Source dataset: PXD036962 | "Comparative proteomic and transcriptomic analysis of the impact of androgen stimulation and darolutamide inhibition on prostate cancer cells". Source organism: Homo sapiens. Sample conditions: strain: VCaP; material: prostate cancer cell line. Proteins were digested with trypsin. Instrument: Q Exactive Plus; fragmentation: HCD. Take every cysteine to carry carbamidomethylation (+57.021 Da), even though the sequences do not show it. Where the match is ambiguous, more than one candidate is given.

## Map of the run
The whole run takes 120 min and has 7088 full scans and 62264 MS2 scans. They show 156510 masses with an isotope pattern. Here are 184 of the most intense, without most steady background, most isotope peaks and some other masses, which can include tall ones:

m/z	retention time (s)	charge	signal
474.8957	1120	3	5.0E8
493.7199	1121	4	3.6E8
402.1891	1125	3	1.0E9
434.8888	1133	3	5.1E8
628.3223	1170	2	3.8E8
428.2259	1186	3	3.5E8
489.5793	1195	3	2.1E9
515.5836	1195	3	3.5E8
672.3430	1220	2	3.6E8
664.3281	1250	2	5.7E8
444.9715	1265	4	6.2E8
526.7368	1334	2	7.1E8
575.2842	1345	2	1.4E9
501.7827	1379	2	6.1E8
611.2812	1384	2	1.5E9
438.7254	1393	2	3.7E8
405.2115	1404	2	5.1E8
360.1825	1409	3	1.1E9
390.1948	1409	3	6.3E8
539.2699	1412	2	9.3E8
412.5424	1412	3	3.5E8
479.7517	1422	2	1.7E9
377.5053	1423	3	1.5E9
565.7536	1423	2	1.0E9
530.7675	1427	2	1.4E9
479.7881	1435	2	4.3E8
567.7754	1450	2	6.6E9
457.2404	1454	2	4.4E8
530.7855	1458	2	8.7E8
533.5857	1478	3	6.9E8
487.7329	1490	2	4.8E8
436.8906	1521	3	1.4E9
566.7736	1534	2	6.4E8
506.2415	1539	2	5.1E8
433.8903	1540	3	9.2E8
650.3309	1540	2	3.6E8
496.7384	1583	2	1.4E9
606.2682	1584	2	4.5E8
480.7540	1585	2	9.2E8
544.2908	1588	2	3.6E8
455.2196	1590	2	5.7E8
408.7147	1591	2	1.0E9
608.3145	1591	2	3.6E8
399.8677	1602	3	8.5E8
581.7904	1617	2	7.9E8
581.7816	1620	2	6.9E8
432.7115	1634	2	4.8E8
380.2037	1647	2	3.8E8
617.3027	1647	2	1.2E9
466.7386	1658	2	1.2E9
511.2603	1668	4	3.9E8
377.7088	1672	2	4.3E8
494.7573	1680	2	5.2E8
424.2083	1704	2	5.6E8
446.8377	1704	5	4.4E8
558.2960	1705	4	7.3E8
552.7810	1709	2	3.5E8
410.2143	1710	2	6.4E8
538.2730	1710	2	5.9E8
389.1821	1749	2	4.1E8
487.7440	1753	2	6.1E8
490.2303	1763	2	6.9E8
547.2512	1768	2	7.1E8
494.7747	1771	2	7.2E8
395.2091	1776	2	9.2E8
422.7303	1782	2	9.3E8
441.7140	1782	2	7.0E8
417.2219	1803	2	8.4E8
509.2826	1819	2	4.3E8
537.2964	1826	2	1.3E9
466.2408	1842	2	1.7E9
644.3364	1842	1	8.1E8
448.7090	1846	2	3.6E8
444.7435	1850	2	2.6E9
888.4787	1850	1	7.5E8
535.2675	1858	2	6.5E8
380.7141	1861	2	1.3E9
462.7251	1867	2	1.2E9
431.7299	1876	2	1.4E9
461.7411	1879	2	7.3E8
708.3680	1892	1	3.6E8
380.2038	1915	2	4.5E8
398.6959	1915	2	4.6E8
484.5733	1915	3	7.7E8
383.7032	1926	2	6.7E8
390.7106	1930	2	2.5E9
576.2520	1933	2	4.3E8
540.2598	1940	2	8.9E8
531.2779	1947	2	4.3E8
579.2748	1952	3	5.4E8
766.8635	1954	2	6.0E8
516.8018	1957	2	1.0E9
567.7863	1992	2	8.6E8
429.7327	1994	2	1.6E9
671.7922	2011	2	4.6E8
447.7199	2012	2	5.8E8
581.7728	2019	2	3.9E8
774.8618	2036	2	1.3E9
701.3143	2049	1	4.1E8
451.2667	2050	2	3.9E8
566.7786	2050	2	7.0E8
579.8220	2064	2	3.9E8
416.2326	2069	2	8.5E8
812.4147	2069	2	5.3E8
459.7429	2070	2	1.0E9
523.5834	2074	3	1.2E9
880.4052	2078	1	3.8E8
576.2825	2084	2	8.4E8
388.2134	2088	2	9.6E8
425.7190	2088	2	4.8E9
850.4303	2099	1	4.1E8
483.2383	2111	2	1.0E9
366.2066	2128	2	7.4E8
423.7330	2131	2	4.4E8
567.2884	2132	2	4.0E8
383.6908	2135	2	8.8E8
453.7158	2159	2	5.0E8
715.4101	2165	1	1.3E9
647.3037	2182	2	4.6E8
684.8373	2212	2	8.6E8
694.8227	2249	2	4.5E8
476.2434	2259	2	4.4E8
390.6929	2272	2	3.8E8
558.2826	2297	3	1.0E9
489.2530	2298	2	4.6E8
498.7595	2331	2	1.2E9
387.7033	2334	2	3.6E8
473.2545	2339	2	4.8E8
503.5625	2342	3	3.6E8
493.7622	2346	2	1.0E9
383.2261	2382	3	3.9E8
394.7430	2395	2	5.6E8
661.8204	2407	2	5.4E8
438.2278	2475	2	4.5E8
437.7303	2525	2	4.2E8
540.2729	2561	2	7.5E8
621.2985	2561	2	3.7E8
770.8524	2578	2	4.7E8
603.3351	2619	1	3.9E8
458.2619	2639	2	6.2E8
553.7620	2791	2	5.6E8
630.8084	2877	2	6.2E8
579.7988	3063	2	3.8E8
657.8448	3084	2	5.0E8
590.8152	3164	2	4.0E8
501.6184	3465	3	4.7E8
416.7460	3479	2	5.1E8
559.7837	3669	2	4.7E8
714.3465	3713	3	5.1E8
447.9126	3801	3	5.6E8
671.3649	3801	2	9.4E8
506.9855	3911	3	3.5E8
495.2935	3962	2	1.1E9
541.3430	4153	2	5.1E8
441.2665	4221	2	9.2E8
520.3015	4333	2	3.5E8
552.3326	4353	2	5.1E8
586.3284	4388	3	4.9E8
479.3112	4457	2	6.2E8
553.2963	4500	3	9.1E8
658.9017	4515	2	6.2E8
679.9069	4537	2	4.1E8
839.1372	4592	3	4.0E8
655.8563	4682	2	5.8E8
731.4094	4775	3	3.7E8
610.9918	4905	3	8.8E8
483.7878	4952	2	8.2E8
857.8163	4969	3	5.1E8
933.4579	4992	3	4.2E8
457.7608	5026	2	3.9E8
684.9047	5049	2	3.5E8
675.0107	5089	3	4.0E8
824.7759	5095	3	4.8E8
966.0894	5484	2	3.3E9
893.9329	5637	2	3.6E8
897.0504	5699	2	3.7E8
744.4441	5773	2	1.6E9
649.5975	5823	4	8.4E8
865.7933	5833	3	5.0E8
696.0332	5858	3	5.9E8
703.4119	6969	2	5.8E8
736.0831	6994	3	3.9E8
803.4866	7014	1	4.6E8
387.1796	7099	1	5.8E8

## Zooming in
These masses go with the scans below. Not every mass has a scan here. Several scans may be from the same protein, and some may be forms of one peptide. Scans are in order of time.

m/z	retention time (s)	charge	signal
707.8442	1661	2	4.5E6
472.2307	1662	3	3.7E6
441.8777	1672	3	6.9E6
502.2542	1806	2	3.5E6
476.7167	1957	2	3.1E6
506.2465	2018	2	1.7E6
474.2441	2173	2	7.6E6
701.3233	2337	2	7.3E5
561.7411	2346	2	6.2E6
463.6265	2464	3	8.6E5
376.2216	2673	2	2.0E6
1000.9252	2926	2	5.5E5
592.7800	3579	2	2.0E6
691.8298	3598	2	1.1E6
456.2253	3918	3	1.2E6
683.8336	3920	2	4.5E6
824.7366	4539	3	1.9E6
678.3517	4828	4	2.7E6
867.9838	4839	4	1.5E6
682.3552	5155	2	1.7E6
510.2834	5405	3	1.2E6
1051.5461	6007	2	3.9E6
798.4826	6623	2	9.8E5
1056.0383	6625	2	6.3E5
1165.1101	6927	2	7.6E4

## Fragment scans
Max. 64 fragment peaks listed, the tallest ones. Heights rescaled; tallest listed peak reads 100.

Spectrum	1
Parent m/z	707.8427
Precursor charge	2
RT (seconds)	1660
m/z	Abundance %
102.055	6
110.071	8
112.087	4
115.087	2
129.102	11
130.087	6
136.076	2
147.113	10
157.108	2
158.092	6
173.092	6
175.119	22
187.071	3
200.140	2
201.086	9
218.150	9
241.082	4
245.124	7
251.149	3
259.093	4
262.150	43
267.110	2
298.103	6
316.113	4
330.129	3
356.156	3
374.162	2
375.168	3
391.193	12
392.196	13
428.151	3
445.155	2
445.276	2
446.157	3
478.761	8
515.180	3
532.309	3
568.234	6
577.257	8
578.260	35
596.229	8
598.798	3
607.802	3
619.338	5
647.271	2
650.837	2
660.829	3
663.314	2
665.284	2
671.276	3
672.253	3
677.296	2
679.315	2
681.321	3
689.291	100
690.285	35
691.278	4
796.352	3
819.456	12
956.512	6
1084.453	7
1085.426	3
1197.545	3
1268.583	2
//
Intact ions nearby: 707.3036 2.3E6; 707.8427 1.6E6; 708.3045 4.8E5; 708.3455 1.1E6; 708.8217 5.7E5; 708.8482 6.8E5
Marked peaks: y9 = 819.456, y1-H2O = 129.102, y1 = 147.113, y2 = 218.150, b2 = 201.086, H immonium = 110.071, b5 = 596.229, y10^2+ = 478.761, b11 = 1084.453, y1-NH3 = 130.087, a5 = 568.234, y10 = 956.512, E immonium = 102.055, a2 = 173.092, y7 = 619.338, y12^2+ = 607.802, b12 = 1197.545, y12-H2O^2+ = 598.798, b3 = 330.129, b7 = 796.352, y6 = 532.309, b13 = 1268.583, y13-H2O^2+ = 663.314, y2-H2O = 200.140, y5 = 445.276
Proposed sequence: AEEEHLSSSGGLAK
Probability correct: 99%
Competing matches: none

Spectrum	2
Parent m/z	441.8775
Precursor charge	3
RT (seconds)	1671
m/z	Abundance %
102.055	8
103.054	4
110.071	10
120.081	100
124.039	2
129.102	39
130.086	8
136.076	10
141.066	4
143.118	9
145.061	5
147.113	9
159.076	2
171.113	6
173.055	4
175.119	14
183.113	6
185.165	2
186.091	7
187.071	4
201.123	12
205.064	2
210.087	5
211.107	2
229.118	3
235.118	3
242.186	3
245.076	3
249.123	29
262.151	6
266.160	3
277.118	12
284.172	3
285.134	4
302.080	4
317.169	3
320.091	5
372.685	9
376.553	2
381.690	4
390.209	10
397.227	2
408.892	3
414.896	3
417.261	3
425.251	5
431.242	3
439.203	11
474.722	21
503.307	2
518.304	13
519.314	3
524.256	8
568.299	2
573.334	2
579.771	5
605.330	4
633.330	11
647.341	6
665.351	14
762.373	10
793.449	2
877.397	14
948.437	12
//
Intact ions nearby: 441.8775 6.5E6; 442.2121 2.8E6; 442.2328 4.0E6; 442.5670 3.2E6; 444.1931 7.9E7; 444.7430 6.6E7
Marked peaks: F immonium = 120.081, a2 = 249.123, y8^2+ = 474.722, y1 = 175.119, y7 = 877.397, y4 = 518.304, y8 = 948.437, b2 = 277.118, int(EV-CO) = 201.123, y5 = 633.330, y7^2+ = 439.203, y6 = 762.373, y3 = 390.209, y6-H2O^2+ = 372.685, int(VA-CO) = 143.118, y9^2+ = 524.256, E immonium = 102.055, y2 = 262.151, int(VA) = 171.113, y10-H2O^2+ = 579.771, int(AD) = 187.071, y6^2+ = 381.690, int(EV) = 229.118, y5^2+ = 317.169, int(DE) = 245.076, int(AD-CO) = 159.076, int(EV-H2O) = 211.107
Proposed sequence: FEVADEDKQSR
Probability correct: 99%
Competing matches: none

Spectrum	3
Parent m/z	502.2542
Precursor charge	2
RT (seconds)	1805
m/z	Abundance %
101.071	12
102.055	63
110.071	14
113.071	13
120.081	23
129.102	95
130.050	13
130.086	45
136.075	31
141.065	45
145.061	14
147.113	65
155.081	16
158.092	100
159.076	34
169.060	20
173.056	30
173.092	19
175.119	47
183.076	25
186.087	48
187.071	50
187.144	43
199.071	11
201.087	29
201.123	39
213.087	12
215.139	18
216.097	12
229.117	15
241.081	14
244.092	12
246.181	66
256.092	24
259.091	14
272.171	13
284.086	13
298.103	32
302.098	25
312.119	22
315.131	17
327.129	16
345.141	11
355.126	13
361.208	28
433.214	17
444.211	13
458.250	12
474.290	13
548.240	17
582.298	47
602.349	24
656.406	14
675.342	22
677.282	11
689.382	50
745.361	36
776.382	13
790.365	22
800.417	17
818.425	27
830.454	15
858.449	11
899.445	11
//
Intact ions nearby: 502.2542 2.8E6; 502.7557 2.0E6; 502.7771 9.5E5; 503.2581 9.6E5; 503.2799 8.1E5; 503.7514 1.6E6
Marked peaks: a2 = 158.092, y1-H2O = 129.102, y2 = 246.181, y1 = 147.113, E immonium = 102.055, y7 = 689.382, b2 = 186.087, y1-NH3 = 130.086, b3-NH3 = 298.103, y3 = 361.208, y8 = 818.425, y6 = 602.349, b2-NH3 = 169.060, y8-H2O = 800.417, b3 = 315.131, y4 = 474.290, int(SGA) = 216.097, int(AESG) = 345.141
Proposed sequence: NAESGAIDVK
Probability correct: 90%
Competing matches: none

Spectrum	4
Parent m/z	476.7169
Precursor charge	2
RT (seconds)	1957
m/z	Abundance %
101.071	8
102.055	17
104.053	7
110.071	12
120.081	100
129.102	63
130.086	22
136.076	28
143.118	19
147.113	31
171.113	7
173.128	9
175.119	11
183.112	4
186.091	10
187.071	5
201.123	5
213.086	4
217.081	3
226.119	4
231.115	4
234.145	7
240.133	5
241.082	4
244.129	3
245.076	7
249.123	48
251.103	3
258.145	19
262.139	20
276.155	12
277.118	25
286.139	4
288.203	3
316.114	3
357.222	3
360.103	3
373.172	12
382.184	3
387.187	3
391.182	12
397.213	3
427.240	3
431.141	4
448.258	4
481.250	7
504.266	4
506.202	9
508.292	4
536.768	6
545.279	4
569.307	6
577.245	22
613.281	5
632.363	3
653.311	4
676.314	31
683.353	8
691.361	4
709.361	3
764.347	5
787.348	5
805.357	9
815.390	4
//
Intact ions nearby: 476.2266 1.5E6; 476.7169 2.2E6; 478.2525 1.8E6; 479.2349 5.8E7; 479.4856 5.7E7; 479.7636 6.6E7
Compared with scan 2, this peptide measures about 371.19 Da lighter. The peaks in common include scan 2's b2. Shifted by that mass: that scan's y4 to 147.113 (y1 here), y5 to 262.139 (y2 here), y6 to 391.182 (y3 here), y8 to 577.245 (y5 here).
Marked peaks: F immonium = 120.081, y1-H2O = 129.102, a2 = 249.123, y1 = 147.113, y6 = 676.314, b2 = 277.118, y5 = 577.245, y1-NH3 = 130.086, y2 = 262.139, int(VA-CO) = 143.118, E immonium = 102.055, y3-H2O = 373.172, y3 = 391.182, y7 = 805.357, int(VA) = 171.113, int(DE) = 245.076, y7-H2O = 787.348, int(AD) = 187.071, int(VAD) = 286.139, int(ADED) = 431.141, int(DE-CO) = 217.081, int(DED) = 360.103, y2-H2O = 244.129, int(ADE) = 316.114
Proposed sequence: FEVADEDK
Probability correct: 99%
Competing matches: none

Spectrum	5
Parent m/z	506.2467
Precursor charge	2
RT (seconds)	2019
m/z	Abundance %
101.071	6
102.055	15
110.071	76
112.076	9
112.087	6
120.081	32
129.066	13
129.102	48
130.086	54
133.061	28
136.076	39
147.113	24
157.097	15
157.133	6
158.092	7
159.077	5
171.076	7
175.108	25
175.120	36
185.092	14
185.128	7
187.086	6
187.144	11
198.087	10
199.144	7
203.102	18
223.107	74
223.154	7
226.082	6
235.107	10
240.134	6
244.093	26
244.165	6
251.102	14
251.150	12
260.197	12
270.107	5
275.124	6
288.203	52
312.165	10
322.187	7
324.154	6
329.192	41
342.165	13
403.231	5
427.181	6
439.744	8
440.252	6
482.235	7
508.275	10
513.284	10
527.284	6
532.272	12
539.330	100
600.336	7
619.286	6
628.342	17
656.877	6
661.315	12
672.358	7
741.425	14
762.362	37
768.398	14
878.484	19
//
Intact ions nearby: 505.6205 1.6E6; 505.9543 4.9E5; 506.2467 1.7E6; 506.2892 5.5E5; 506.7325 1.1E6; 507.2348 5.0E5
Marked peaks: y5 = 539.330, y3 = 329.192, y1 = 175.120, b2 = 244.093, y7 = 768.398, y3-NH3 = 312.165, y1-NH3 = 158.092, b2-H2O = 226.082, R-NH3 immonium = 112.087, Q immonium = 101.071
Proposed sequence: N(deam)QNDPLPGR
Probability correct: 75%
Competing matches: NQ(deam)NDPLPGR, probability 20%

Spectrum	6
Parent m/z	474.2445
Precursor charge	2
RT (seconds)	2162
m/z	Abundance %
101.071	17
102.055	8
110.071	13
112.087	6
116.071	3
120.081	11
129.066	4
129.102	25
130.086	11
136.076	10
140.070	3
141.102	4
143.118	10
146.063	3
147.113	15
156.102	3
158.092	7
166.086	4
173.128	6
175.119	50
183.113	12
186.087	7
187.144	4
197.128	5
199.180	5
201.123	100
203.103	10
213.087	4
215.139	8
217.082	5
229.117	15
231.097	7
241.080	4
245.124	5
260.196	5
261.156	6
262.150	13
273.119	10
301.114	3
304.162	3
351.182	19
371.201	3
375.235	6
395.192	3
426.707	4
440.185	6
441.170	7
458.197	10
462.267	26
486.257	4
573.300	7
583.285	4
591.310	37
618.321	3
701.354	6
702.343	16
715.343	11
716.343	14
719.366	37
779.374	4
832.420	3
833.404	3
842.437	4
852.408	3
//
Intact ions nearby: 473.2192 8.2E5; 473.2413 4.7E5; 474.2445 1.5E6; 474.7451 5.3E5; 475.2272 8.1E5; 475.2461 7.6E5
Marked peaks: a2 = 201.123, y1 = 175.119, y5 = 591.310, y6 = 719.366, y4 = 462.267, y6-H2O^2+ = 351.182, Q immonium = 101.071, y6-NH3 = 702.343, b2 = 229.117, y2 = 262.150, E immonium = 102.055, y1-NH3 = 158.092, y5-H2O = 573.300, y6-H2O = 701.354, R-NH3 immonium = 112.087, y3 = 375.235, y2-NH3 = 245.124, int(ES) = 217.082
Proposed sequence: DLQESISR
Probability correct: 99%
Competing matches: none

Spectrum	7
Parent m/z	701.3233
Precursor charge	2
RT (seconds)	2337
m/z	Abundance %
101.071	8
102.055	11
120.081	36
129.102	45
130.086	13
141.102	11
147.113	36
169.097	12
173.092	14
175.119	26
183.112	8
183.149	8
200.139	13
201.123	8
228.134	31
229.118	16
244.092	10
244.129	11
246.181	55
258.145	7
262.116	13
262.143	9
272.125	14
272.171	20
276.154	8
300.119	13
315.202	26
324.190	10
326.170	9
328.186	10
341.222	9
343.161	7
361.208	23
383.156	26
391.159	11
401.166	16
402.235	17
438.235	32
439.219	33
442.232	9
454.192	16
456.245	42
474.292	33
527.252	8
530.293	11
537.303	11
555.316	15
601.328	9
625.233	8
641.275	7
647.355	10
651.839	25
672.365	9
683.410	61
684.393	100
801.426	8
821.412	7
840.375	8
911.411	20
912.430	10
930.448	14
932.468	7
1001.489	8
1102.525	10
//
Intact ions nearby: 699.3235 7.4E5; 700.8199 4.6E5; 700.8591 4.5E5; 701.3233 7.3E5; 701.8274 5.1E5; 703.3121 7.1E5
Marked peaks: y1-H2O = 129.102, y5-NH3 = 456.245, y1 = 147.113, y3 = 315.202, b4-H2O = 383.156, y4 = 402.235, b5-H2O = 454.192, b4 = 401.166, a3 = 272.125, y10 = 930.448, y1-NH3 = 130.086, y2-H2O = 200.139, b3 = 300.119, y6 = 530.293, E immonium = 102.055, y12 = 1102.525, y8 = 672.365, y7 = 601.328, y11 = 1001.489, y2-NH3 = 201.123
Proposed sequence: (fo)-GDVTAEEAAGASPAK
Probability correct: 85%
Competing matches: none

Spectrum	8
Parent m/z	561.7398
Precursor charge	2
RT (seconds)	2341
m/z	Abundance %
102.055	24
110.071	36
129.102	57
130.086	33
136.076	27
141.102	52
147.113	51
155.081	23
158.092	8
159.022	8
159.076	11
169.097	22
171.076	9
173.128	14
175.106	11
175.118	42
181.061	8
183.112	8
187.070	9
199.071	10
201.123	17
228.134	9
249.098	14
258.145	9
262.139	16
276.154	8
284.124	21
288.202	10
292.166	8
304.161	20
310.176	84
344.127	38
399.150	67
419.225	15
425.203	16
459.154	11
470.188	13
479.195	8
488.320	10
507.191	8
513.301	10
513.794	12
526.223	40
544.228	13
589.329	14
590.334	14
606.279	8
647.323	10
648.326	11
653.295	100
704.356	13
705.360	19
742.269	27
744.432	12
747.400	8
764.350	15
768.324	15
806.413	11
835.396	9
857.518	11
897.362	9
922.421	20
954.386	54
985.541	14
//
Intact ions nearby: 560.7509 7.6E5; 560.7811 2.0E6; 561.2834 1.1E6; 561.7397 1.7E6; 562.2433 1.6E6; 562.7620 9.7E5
Marked peaks: y5 = 653.295, y2 = 310.176, int(PGED) = 399.150, y1-H2O = 129.102, y8 = 954.386, a2 = 141.102, y1 = 147.113, y9^2+ = 526.223, int(DPM) = 344.127, y1-NH3 = 130.086, Y immonium = 136.076, E immonium = 102.055, b2 = 169.097, int(PGE) = 284.124, y3 = 425.203, y6 = 768.324, b5 = 470.188, int(DPMD) = 459.154, y7 = 897.362, y2-H2O = 292.166, int(PMDY) = 507.191
Proposed sequence: APGEDPMDYK
Probability correct: 90%
Competing matches: none

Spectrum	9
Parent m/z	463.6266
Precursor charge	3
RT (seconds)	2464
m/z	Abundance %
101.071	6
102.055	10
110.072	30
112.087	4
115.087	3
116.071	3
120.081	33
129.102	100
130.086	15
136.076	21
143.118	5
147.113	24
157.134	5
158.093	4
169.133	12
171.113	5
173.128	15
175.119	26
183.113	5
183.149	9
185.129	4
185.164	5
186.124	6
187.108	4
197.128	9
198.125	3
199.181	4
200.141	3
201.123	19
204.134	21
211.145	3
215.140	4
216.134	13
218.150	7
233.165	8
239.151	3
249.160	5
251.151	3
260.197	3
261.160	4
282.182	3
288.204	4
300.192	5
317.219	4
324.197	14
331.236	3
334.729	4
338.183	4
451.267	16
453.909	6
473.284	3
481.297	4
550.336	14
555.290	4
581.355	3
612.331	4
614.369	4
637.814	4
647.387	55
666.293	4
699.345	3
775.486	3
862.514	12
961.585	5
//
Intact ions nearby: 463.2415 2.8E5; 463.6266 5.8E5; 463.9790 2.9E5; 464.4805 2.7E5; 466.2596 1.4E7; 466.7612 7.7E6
Marked peaks: y5 = 647.387, y1 = 175.119, Y immonium = 136.076, y3 = 451.267, y4 = 550.336, y5^2+ = 324.197, y7 = 862.514, int(VSI) = 300.192, y8 = 961.585, y1-NH3 = 158.093, y2 = 338.183, y8^2+ = 481.297, R-NH3 immonium = 112.087, int(VSI-H2O) = 282.182, y6 = 775.486, y10^2+ = 581.355, b2-NH3 = 211.145
Proposed sequence: KVSIVSKPVLYR
Probability correct: 99%
Competing matches: none

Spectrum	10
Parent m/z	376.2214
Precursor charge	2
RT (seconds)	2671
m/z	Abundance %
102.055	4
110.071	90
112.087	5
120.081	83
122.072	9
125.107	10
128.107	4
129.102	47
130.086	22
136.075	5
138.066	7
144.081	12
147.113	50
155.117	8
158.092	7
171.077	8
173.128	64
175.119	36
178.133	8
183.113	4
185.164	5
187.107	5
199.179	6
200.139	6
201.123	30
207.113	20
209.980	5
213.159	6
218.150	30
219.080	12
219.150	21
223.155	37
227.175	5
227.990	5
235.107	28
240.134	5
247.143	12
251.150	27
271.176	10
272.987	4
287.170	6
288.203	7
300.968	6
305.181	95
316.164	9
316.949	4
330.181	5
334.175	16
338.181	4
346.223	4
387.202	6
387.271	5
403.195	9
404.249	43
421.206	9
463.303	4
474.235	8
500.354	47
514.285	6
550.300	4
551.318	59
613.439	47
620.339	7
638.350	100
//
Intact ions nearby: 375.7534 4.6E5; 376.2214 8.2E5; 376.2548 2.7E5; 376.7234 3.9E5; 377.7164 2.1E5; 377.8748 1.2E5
Marked peaks: y6 = 638.350, y3 = 305.181, F immonium = 120.081, a2 = 173.128, y5 = 551.318, y1 = 147.113, y1-H2O = 129.102, y4 = 404.249, y2 = 218.150, b2 = 201.123, int(SF) = 235.107, y1-NH3 = 130.086, int(FV-CO) = 219.150, int(SF-CO) = 207.113, int(SFV) = 334.175, int(FV) = 247.143, int(SFV-H2O) = 316.164, int(SFVS) = 421.206, y6-H2O = 620.339, y2-H2O = 200.139, y3-H2O = 287.170, b3-H2O = 330.181, int(VS) = 187.107, b2-H2O = 183.113
Proposed sequence: LSFVSAK
Probability correct: 99%
Competing matches: none

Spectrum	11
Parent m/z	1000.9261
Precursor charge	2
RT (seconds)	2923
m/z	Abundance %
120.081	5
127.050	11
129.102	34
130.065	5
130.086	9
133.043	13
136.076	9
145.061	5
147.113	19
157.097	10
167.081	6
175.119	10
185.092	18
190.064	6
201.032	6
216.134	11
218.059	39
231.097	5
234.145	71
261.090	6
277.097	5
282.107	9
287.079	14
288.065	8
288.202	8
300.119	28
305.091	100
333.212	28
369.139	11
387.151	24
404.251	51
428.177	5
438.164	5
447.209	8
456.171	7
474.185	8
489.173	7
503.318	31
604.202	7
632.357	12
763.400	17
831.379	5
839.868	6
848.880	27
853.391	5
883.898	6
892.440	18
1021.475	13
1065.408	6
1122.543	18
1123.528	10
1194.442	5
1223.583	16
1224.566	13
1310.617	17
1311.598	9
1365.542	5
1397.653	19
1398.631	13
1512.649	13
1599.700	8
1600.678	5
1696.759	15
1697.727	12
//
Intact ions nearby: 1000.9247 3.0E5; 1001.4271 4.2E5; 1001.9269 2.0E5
Marked peaks: b3 = 305.091, y2 = 234.145, y4 = 404.251, b2 = 218.059, y1-H2O = 129.102, y5 = 503.318, int(PSD) = 300.119, y3 = 333.212, y16^2+ = 848.880, int(SPSD) = 387.151, y13 = 1397.653, y1 = 147.113, int(SP) = 185.092, y8 = 892.440, y10 = 1122.543, y12 = 1310.617, y7 = 763.400, y11 = 1223.583, y16 = 1696.759, b3-H2O = 287.079, y9 = 1021.475, a1 = 133.043, y14 = 1512.649, y6 = 632.357, y2-H2O = 216.134, int(GS-H2O) = 127.050, int(SP-CO) = 157.097, y1-NH3 = 130.086, int(PSD-H2O) = 282.107, int(PSDSS) = 474.185, y15 = 1599.700, b6 = 604.202, b5 = 489.173, y16-H2O^2+ = 839.868, y17-NH3^2+ = 883.898, int(EM) = 261.090, a2 = 190.064, int(SP-H2O) = 167.081, int(TE) = 231.097, int(GS) = 145.061, a3 = 277.097
Proposed sequence: CGSPSDSSTTEEMEVAVSK
Probability correct: 99%
Competing matches: none

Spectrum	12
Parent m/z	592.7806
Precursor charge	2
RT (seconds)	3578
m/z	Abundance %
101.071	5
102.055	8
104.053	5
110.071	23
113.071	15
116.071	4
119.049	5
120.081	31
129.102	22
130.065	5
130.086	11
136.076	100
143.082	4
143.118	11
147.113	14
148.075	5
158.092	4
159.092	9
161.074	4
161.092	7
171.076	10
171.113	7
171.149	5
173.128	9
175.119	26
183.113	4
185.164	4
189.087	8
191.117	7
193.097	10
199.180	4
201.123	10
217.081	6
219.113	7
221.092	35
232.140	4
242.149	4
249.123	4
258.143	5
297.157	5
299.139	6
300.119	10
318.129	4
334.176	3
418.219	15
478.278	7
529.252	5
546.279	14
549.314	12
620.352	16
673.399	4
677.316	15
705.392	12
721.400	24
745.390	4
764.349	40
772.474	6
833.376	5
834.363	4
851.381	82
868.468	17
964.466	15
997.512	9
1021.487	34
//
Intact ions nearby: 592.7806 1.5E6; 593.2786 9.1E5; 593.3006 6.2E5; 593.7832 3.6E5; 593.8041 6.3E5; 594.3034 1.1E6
Marked peaks: Y immonium = 136.076, y7 = 851.381, y6 = 764.349, b2 = 221.092, y9 = 1021.487, y1 = 175.119, y5 = 677.316, y3 = 418.219, y8 = 964.466, y4 = 546.279, int(GL-CO) = 143.118, a2 = 193.097, int(LS) = 201.123, int(LS-CO) = 173.128, W immonium = 159.092, int(GL) = 171.113, M immonium = 104.053, Q immonium = 101.071, y4-NH3 = 529.252, int(GLS) = 258.143, y7-H2O = 833.376, y1-NH3 = 158.092, int(LS-H2O) = 183.113, y7-NH3 = 834.363, b3 = 334.176
Proposed sequence: YGLSSMQGWR
Probability correct: 99%
Competing matches: none

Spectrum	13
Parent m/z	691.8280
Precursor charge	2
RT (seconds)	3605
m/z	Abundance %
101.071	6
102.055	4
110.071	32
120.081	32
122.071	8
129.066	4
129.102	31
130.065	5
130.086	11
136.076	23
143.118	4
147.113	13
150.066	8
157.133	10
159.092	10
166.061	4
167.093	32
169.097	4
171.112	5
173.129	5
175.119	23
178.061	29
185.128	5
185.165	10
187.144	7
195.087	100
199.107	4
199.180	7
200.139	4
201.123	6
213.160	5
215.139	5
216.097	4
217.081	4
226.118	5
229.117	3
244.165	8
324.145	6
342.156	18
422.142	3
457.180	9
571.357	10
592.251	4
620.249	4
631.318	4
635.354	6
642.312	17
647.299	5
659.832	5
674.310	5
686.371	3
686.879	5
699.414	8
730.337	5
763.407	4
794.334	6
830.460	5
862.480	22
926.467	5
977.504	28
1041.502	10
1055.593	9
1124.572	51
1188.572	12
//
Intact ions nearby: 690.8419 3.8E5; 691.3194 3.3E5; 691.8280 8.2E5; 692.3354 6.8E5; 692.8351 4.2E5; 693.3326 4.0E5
Marked peaks: b2 = 195.087, y9-CH4SO = 1124.572, F immonium = 120.081, a2 = 167.093, H immonium = 110.071, y8-CH4SO = 977.504, Y immonium = 136.076, y1 = 175.119, y7-CH4SO = 862.480, b3 = 342.156, y9 = 1188.572, y5-CH4SO = 571.357, y8 = 1041.502, b4 = 457.180, y6-CH4SO = 699.414, Q immonium = 101.071, int(SL) = 201.123, b3-H2O = 324.145, y5 = 635.354, y7 = 926.467, int(SL-CO) = 173.129, prec-CH4SO^2+ = 659.832, a5 = 592.251, int(QS) = 216.097, y6 = 763.407, b5 = 620.249
Proposed sequence: GHFDYQSLLM(ox)R
Probability correct: 99%
Competing matches: none

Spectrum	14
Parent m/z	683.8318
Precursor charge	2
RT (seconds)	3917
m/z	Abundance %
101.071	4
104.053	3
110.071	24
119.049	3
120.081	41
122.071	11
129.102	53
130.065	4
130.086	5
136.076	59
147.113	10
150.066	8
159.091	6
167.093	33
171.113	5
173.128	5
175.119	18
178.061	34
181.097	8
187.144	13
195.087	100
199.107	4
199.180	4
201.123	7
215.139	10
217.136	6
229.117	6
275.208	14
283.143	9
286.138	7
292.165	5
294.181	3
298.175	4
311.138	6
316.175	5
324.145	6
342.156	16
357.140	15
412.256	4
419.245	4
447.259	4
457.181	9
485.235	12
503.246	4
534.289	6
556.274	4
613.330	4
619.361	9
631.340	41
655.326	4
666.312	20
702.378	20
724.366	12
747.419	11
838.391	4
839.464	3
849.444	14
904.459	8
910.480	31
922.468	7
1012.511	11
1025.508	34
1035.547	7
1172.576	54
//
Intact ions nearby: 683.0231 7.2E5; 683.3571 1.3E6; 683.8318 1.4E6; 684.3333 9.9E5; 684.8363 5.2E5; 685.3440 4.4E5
Against scan 13, the neutral mass is about 15.99 Da lighter. Recurring here: scan 13's b2, b3, b4 and y1. Shifted by that mass: scan 13's y5 to 619.361, y6 to 747.419, y7 to 910.480, y8 to 1025.508, y9 to 1172.576.
Marked peaks: b2 = 195.087, Y immonium = 136.076, y9 = 1172.576, F immonium = 120.081, y8 = 1025.508, a2 = 167.093, y7 = 910.480, H immonium = 110.071, y1 = 175.119, b3 = 342.156, y6 = 747.419, b4 = 457.181, y5 = 619.361, int(SL) = 201.123, b3-H2O = 324.145, int(SL-CO) = 173.128, y10^2+ = 655.326, Q immonium = 101.071, y3 = 419.245, M immonium = 104.053
Proposed sequence: GHFDYQSLLMR
Probability correct: 99%
Competing matches: none

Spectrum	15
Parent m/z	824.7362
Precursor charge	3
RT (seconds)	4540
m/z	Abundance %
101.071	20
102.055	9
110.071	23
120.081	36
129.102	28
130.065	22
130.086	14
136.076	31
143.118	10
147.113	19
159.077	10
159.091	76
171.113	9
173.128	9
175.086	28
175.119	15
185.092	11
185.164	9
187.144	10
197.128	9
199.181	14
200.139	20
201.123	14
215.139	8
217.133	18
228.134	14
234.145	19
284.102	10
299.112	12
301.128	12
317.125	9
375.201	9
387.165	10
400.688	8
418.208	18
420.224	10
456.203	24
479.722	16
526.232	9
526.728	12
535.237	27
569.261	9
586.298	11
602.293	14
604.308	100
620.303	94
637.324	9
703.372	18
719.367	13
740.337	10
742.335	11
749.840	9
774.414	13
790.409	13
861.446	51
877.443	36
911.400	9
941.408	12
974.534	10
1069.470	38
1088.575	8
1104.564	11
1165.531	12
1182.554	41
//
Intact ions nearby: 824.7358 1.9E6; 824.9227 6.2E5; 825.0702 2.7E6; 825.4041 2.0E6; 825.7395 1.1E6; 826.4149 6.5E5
Marked peaks: none
Proposed sequence: no peptide assigned

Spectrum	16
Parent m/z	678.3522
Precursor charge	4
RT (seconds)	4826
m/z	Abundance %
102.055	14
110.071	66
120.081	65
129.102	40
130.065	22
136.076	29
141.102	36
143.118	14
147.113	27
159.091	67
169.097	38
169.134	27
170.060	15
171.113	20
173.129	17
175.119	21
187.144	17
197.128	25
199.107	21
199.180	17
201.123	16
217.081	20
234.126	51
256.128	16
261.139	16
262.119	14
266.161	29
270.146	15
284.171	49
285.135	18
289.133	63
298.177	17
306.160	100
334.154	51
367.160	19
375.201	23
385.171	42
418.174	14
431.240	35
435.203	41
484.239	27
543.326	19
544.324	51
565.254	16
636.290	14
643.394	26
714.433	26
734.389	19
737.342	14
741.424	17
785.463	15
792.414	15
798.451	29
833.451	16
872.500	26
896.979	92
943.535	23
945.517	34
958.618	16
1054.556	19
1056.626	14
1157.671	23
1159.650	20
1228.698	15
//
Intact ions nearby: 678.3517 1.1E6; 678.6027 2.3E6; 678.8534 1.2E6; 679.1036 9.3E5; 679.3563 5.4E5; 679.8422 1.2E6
Marked peaks: a2 = 306.160, y17^2+ = 896.979, W immonium = 159.091, H immonium = 110.071, F immonium = 120.081, b2 = 334.154, y4 = 544.324, y2 = 284.171, int(PASE) = 385.171, b3 = 435.203, y1-H2O = 129.102, int(PA) = 169.097, int(PA-CO) = 141.102, y3 = 431.240, y2-H2O = 266.161, int(VP-CO) = 169.134, y1 = 147.113, int(PASEV) = 484.239, y6 = 714.433, y5 = 643.394, y8 = 872.500, int(VP) = 197.128, y11 = 1157.671, y9 = 943.535, int(TP) = 199.107, int(AV) = 171.113, int(SE) = 217.081, y20^2+ = 1054.556, int(FH) = 285.135, int(PLCGH) = 565.254, int(PAS) = 256.128, y12 = 1228.698, int(TPA) = 270.146, y7 = 785.463, y10 = 1056.626, int(AV-CO) = 143.118, E immonium = 102.055, int(PLCGHA) = 636.290
Proposed sequence: WFTPASEVPLCGHATLASAAVLFHK
Probability correct: 99%
Competing matches: none

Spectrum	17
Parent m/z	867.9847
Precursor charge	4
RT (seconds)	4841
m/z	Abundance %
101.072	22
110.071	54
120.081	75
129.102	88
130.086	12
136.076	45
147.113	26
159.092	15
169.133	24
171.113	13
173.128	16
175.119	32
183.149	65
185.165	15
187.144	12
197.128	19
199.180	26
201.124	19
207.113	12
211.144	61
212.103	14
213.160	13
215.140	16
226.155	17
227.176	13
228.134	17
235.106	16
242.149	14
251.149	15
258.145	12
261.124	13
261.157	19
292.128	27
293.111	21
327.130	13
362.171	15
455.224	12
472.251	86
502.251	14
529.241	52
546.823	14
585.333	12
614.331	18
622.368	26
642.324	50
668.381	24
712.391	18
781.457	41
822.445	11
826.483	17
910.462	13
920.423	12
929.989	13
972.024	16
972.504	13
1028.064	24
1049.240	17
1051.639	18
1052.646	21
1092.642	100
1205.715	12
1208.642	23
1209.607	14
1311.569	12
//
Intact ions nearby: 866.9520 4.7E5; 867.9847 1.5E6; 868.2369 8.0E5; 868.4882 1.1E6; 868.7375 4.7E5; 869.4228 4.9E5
Marked peaks: y1-H2O = 129.102, y4 = 472.251, F immonium = 120.081, a2 = 183.149, b2 = 211.144, Y immonium = 136.076, y7 = 781.457, y1 = 147.113, y19^2+ = 1028.064, y22^2+ = 1208.642, b10 = 1052.646, y2 = 261.157, b7 = 712.391, int(PYT) = 362.171, y17^2+ = 929.989, y1-NH3 = 130.086, y4-NH3 = 455.224, int(GSL) = 258.145, y5 = 585.333
Proposed sequence: LPITGTEIVKPYTPVSGSLLSEFKEPVLPNNK at M+1
Probability correct: 90%
Competing matches: none

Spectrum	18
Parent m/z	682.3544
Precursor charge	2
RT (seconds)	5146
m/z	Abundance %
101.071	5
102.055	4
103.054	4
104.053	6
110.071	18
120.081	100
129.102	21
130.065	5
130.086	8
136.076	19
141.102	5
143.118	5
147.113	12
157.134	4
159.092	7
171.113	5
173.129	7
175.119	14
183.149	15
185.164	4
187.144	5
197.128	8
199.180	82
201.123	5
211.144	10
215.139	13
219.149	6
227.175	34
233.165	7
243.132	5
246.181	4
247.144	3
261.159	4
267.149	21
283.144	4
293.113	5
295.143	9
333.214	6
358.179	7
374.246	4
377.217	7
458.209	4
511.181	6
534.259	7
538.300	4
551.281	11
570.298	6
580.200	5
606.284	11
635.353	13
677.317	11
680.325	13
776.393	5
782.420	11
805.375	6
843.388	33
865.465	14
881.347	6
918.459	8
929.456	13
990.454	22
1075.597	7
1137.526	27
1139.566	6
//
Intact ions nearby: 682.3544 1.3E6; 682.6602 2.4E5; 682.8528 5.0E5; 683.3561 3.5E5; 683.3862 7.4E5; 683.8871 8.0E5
Marked peaks: F immonium = 120.081, a2 = 199.180, b2 = 227.175, y6 = 843.388, y8 = 1137.526, y7 = 990.454, int(FF-CO) = 267.149, y1-H2O = 129.102, Y immonium = 136.076, y5 = 680.325, y1 = 147.113, y4 = 551.281, int(FF) = 295.143, y1-NH3 = 130.086, W immonium = 159.092, int(IF-CO) = 233.165, y4-NH3 = 534.259, int(YEW(diox)) = 511.181, y3 = 333.214, int(YE) = 293.113, int(IF) = 261.159, E immonium = 102.055, int(FFY) = 458.209, y2 = 246.181, b3 = 374.246
Proposed sequence: LIFFYEW(diox)SVK
Probability correct: 90%
Competing matches: none

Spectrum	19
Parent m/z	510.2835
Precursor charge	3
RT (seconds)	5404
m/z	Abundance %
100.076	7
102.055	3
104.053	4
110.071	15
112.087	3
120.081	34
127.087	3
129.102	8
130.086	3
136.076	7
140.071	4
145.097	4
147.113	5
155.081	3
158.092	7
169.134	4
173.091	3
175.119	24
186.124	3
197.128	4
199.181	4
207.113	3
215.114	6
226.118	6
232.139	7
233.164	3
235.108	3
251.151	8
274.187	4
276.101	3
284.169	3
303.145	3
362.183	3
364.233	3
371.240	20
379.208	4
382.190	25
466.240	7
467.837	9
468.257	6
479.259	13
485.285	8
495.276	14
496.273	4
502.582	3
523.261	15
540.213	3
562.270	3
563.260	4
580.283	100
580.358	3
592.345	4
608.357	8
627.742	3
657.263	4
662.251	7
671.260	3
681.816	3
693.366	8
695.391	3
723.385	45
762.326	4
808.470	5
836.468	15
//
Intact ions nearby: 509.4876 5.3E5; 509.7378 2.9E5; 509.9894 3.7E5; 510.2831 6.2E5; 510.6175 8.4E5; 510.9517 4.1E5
Marked peaks: y6 = 580.283, b6 = 723.385, F immonium = 120.081, b3 = 382.190, y1 = 175.119, y5 = 523.261, b7 = 836.468, H immonium = 110.071, b4 = 495.276, int(HLLD) = 479.259, int(LH) = 251.151, y7 = 693.366, b5 = 608.357, y2 = 232.139, y1-NH3 = 158.092, y4 = 466.240, y2-NH3 = 215.114, a7 = 808.470, y3 = 379.208, M immonium = 104.053, y6-NH3 = 563.260, y3-NH3 = 362.183, a6 = 695.391, R-NH3 immonium = 112.087, int(LHL) = 364.233, int(SF) = 235.108, int(SF-CO) = 207.113, y6-H2O = 562.270
Proposed sequence: MLHLLDIIGGSFGR
Probability correct: 99%
Competing matches: none

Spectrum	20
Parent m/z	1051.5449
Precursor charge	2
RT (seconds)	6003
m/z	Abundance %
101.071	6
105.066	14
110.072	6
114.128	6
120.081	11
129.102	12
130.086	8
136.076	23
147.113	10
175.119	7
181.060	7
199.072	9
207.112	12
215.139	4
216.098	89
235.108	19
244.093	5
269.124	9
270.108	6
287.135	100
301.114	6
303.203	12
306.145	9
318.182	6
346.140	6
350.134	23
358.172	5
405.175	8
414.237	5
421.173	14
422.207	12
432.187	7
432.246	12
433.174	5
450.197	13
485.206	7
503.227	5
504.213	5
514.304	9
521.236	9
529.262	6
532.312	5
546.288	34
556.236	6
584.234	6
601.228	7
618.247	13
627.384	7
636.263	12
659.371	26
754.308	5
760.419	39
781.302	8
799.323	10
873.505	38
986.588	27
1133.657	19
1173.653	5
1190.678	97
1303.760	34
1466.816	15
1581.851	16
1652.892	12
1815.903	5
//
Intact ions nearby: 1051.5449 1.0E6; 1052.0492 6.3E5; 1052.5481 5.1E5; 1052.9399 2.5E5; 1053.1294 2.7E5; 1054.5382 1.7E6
Marked peaks: b3 = 287.135, y11 = 1190.678, b2 = 216.098, y7 = 760.419, y8 = 873.505, y5 = 546.288, y12 = 1303.760, y9 = 986.588, y6 = 659.371, Y immonium = 136.076, int(YAD) = 350.134, y10 = 1133.657, int(AY) = 235.108, y14 = 1581.851, y13 = 1466.816, int(AYAD) = 421.173, b4 = 450.197, b6-H2O = 618.247, y4 = 432.246, b6 = 636.263, y15 = 1652.892, y1-H2O = 129.102, int(AY-CO) = 207.112, y3 = 303.203, F immonium = 120.081, y1 = 147.113, b7 = 799.323, b5 = 521.236, int(AYA) = 306.145, b2-NH3 = 199.072, b3-H2O = 269.124, y1-NH3 = 130.086, b4-H2O = 432.187, y5-NH3 = 529.262, Q immonium = 101.071, b3-NH3 = 270.108, int(NEG) = 301.114, int(IGF) = 318.182, y4-H2O = 414.237, y11-NH3 = 1173.653, int(NE) = 244.093, b5-NH3 = 504.213, b4-NH3 = 433.174, b5-H2O = 503.227, int(LT) = 215.139
Proposed sequence: SQAYADYIGFILTLNEGVK
Probability correct: 99%
Competing matches: none

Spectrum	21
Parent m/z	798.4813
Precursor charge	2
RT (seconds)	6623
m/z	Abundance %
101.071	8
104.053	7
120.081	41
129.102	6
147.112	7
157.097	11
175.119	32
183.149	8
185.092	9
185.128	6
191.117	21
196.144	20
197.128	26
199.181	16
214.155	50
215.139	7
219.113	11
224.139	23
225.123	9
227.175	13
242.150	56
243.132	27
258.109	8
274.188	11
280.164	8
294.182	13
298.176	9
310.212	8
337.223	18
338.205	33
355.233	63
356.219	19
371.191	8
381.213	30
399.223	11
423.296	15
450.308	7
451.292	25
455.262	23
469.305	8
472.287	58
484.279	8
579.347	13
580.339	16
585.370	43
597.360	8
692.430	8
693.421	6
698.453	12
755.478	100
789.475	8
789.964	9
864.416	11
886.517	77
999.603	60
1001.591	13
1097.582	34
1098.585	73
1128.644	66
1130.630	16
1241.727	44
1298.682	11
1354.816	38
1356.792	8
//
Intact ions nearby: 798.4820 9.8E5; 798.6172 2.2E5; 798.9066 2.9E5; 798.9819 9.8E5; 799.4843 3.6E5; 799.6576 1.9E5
Marked peaks: y7 = 755.478, y8 = 886.517, y10 = 1128.644, b3 = 355.233, y9 = 999.603, y4 = 472.287, b2 = 242.150, a2 = 214.155, y11 = 1241.727, y5 = 585.370, y12 = 1354.816, b3-NH3 = 338.205, y1 = 175.119, int(LE) = 243.132, b4-NH3 = 451.292, y4-NH3 = 455.262, b2-H2O = 224.139, int(LLE) = 356.219, b3-H2O = 337.223, b5-NH3 = 580.339, int(LL-CO) = 199.181, int(LL) = 227.175, b5-H2O = 579.347, y6 = 698.453, y2 = 274.188, b2-NH3 = 225.123, prec-NH3^2+ = 789.964, int(PTV) = 298.176, b5 = 597.360, a1 = 101.071, int(LLLE) = 469.305, int(PTV-H2O) = 280.164, b6-H2O = 692.430, prec-H2O^2+ = 789.475, int(LE-CO) = 215.139, M immonium = 104.053, b4-H2O = 450.308, b6-NH3 = 693.421
Proposed sequence: QLLLELMGILPTVR
Probability correct: 99%
Competing matches: none

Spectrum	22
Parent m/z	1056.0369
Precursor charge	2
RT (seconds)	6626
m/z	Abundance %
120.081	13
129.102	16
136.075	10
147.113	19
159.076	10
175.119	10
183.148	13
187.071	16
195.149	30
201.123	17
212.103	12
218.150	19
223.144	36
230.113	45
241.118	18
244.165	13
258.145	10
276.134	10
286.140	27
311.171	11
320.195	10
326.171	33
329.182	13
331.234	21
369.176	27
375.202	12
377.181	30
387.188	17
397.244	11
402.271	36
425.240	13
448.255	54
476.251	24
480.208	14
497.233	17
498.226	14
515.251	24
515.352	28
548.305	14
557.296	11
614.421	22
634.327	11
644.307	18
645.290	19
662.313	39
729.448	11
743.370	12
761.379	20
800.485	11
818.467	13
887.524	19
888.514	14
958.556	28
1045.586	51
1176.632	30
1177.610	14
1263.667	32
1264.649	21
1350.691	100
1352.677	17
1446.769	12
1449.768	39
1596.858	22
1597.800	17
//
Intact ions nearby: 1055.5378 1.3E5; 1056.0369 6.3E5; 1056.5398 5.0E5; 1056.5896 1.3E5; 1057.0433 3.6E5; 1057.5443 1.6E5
Marked peaks: y14 = 1350.691, y11 = 1045.586, int(TQ) = 230.113, b6 = 662.313, y15 = 1449.768, y4 = 402.271, y13 = 1263.667, y12 = 1176.632, int(TQF) = 377.181, y5 = 515.352, y10 = 958.556, b3 = 286.140, b4-H2O = 369.176, int(VTQF) = 476.251, b5 = 515.251, y6 = 614.421, y3 = 331.234, b7 = 761.379, y9 = 887.524, y2 = 218.150, y1 = 147.113, b6-NH3 = 645.290, b6-H2O = 644.307, y2-NH3 = 201.123, b4 = 387.188, b5-H2O = 497.233, b2 = 187.071, y1-H2O = 129.102, b5-NH3 = 498.226, int(VTQ) = 329.182, F immonium = 120.081, int(QFV) = 375.202, int(TQ-H2O) = 212.103, b7-H2O = 743.370, y7 = 729.448, y8 = 800.485, int(VTQ-H2O) = 311.171, a2 = 159.076, int(QF) = 276.134, a3 = 258.145
Proposed sequence: N(deam)AVTQFVSSMSASADVLALAK
Probability correct: 99%
Competing matches: none

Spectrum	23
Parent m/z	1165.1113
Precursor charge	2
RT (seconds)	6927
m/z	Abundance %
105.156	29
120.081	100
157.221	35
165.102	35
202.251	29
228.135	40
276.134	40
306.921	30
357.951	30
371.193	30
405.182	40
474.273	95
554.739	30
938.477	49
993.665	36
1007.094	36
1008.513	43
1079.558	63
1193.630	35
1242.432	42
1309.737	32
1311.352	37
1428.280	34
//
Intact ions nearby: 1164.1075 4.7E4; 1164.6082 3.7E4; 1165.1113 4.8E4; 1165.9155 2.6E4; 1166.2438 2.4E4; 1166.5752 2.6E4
Marked peaks: F immonium = 120.081, y4 = 474.273, y11 = 1079.558, y10 = 1008.513, b3 = 405.182, b2 = 276.134, int(QEL) = 371.193
Proposed sequence: FQELEDLFLLAAGTGFTPMVK at M+2
Probability correct: 90%
Competing matches: none

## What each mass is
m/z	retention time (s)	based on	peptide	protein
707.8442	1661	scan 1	AEEEHLSSSGGLAK	ARHGAP29
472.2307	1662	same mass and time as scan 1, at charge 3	AEEEHLSSSGGLAK	ARHGAP29
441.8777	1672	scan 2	FEVADEDKQSR	TMEM134
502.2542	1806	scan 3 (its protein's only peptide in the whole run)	NAESGAIDVK	C9orf72 (rests on one peptide)
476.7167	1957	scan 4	FEVADEDK	TMEM134
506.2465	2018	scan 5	N(deam)QNDPLPGR (site uncertain)	CSDE1
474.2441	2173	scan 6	DLQESISR	USP25
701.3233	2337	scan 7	(fo)-GDVTAEEAAGASPAK	MARCKSL1
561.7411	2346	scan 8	APGEDPMDYK	AKT2
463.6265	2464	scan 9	KVSIVSKPVLYR	ARHGAP35
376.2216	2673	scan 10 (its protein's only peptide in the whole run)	LSFVSAK	NECTIN2 (rests on one peptide)
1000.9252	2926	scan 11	CGSPSDSSTTEEMEVAVSK	AKT2
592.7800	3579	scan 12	YGLSSMQGWR	PPM1A (or a close relative)
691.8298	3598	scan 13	GHFDYQSLLM(ox)R	UBE2Z
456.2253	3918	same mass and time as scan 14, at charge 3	GHFDYQSLLMR	UBE2Z
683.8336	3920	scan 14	GHFDYQSLLMR	UBE2Z
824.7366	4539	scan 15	no label	-
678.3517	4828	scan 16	WFTPASEVPLCGHATLASAAVLFHK	PBLD
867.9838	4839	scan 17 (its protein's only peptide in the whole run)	LPITGTEIVKPYTPVSGSLLSEFKEPVLPNNK at M+1	CYB5R4 (rests on one peptide)
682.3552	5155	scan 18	LIFFYEW(diox)SVK	AHSA1
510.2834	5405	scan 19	MLHLLDIIGGSFGR	DYNC2H1
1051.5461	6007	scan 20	SQAYADYIGFILTLNEGVK	PTPA
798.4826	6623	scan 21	QLLLELMGILPTVR	INTS2
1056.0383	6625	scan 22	N(deam)AVTQFVSSMSASADVLALAK	UQCRFS1P1 (or a close relative)
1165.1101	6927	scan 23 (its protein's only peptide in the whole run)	FQELEDLFLLAAGTGFTPMVK at M+2	CYB5R4 (rests on one peptide)

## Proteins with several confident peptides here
- Scans 2 and 4: 2 peptides of Transmembrane protein 134 (TMEM134, Q9H6X4). These scans cover residues 44-54 of its 195 residues.
- Scans 8 and 11: 2 peptides of RAC-beta serine/threonine-protein kinase (AKT2, P31751). These scans cover residues 114-142 of its 481 residues.
- Scans 17 and 23: 2 peptides of Cytochrome b5 reductase 4 (CYB5R4, Q7L1T6). These scans cover residues 315-346 and 387-407 of its 521 residues.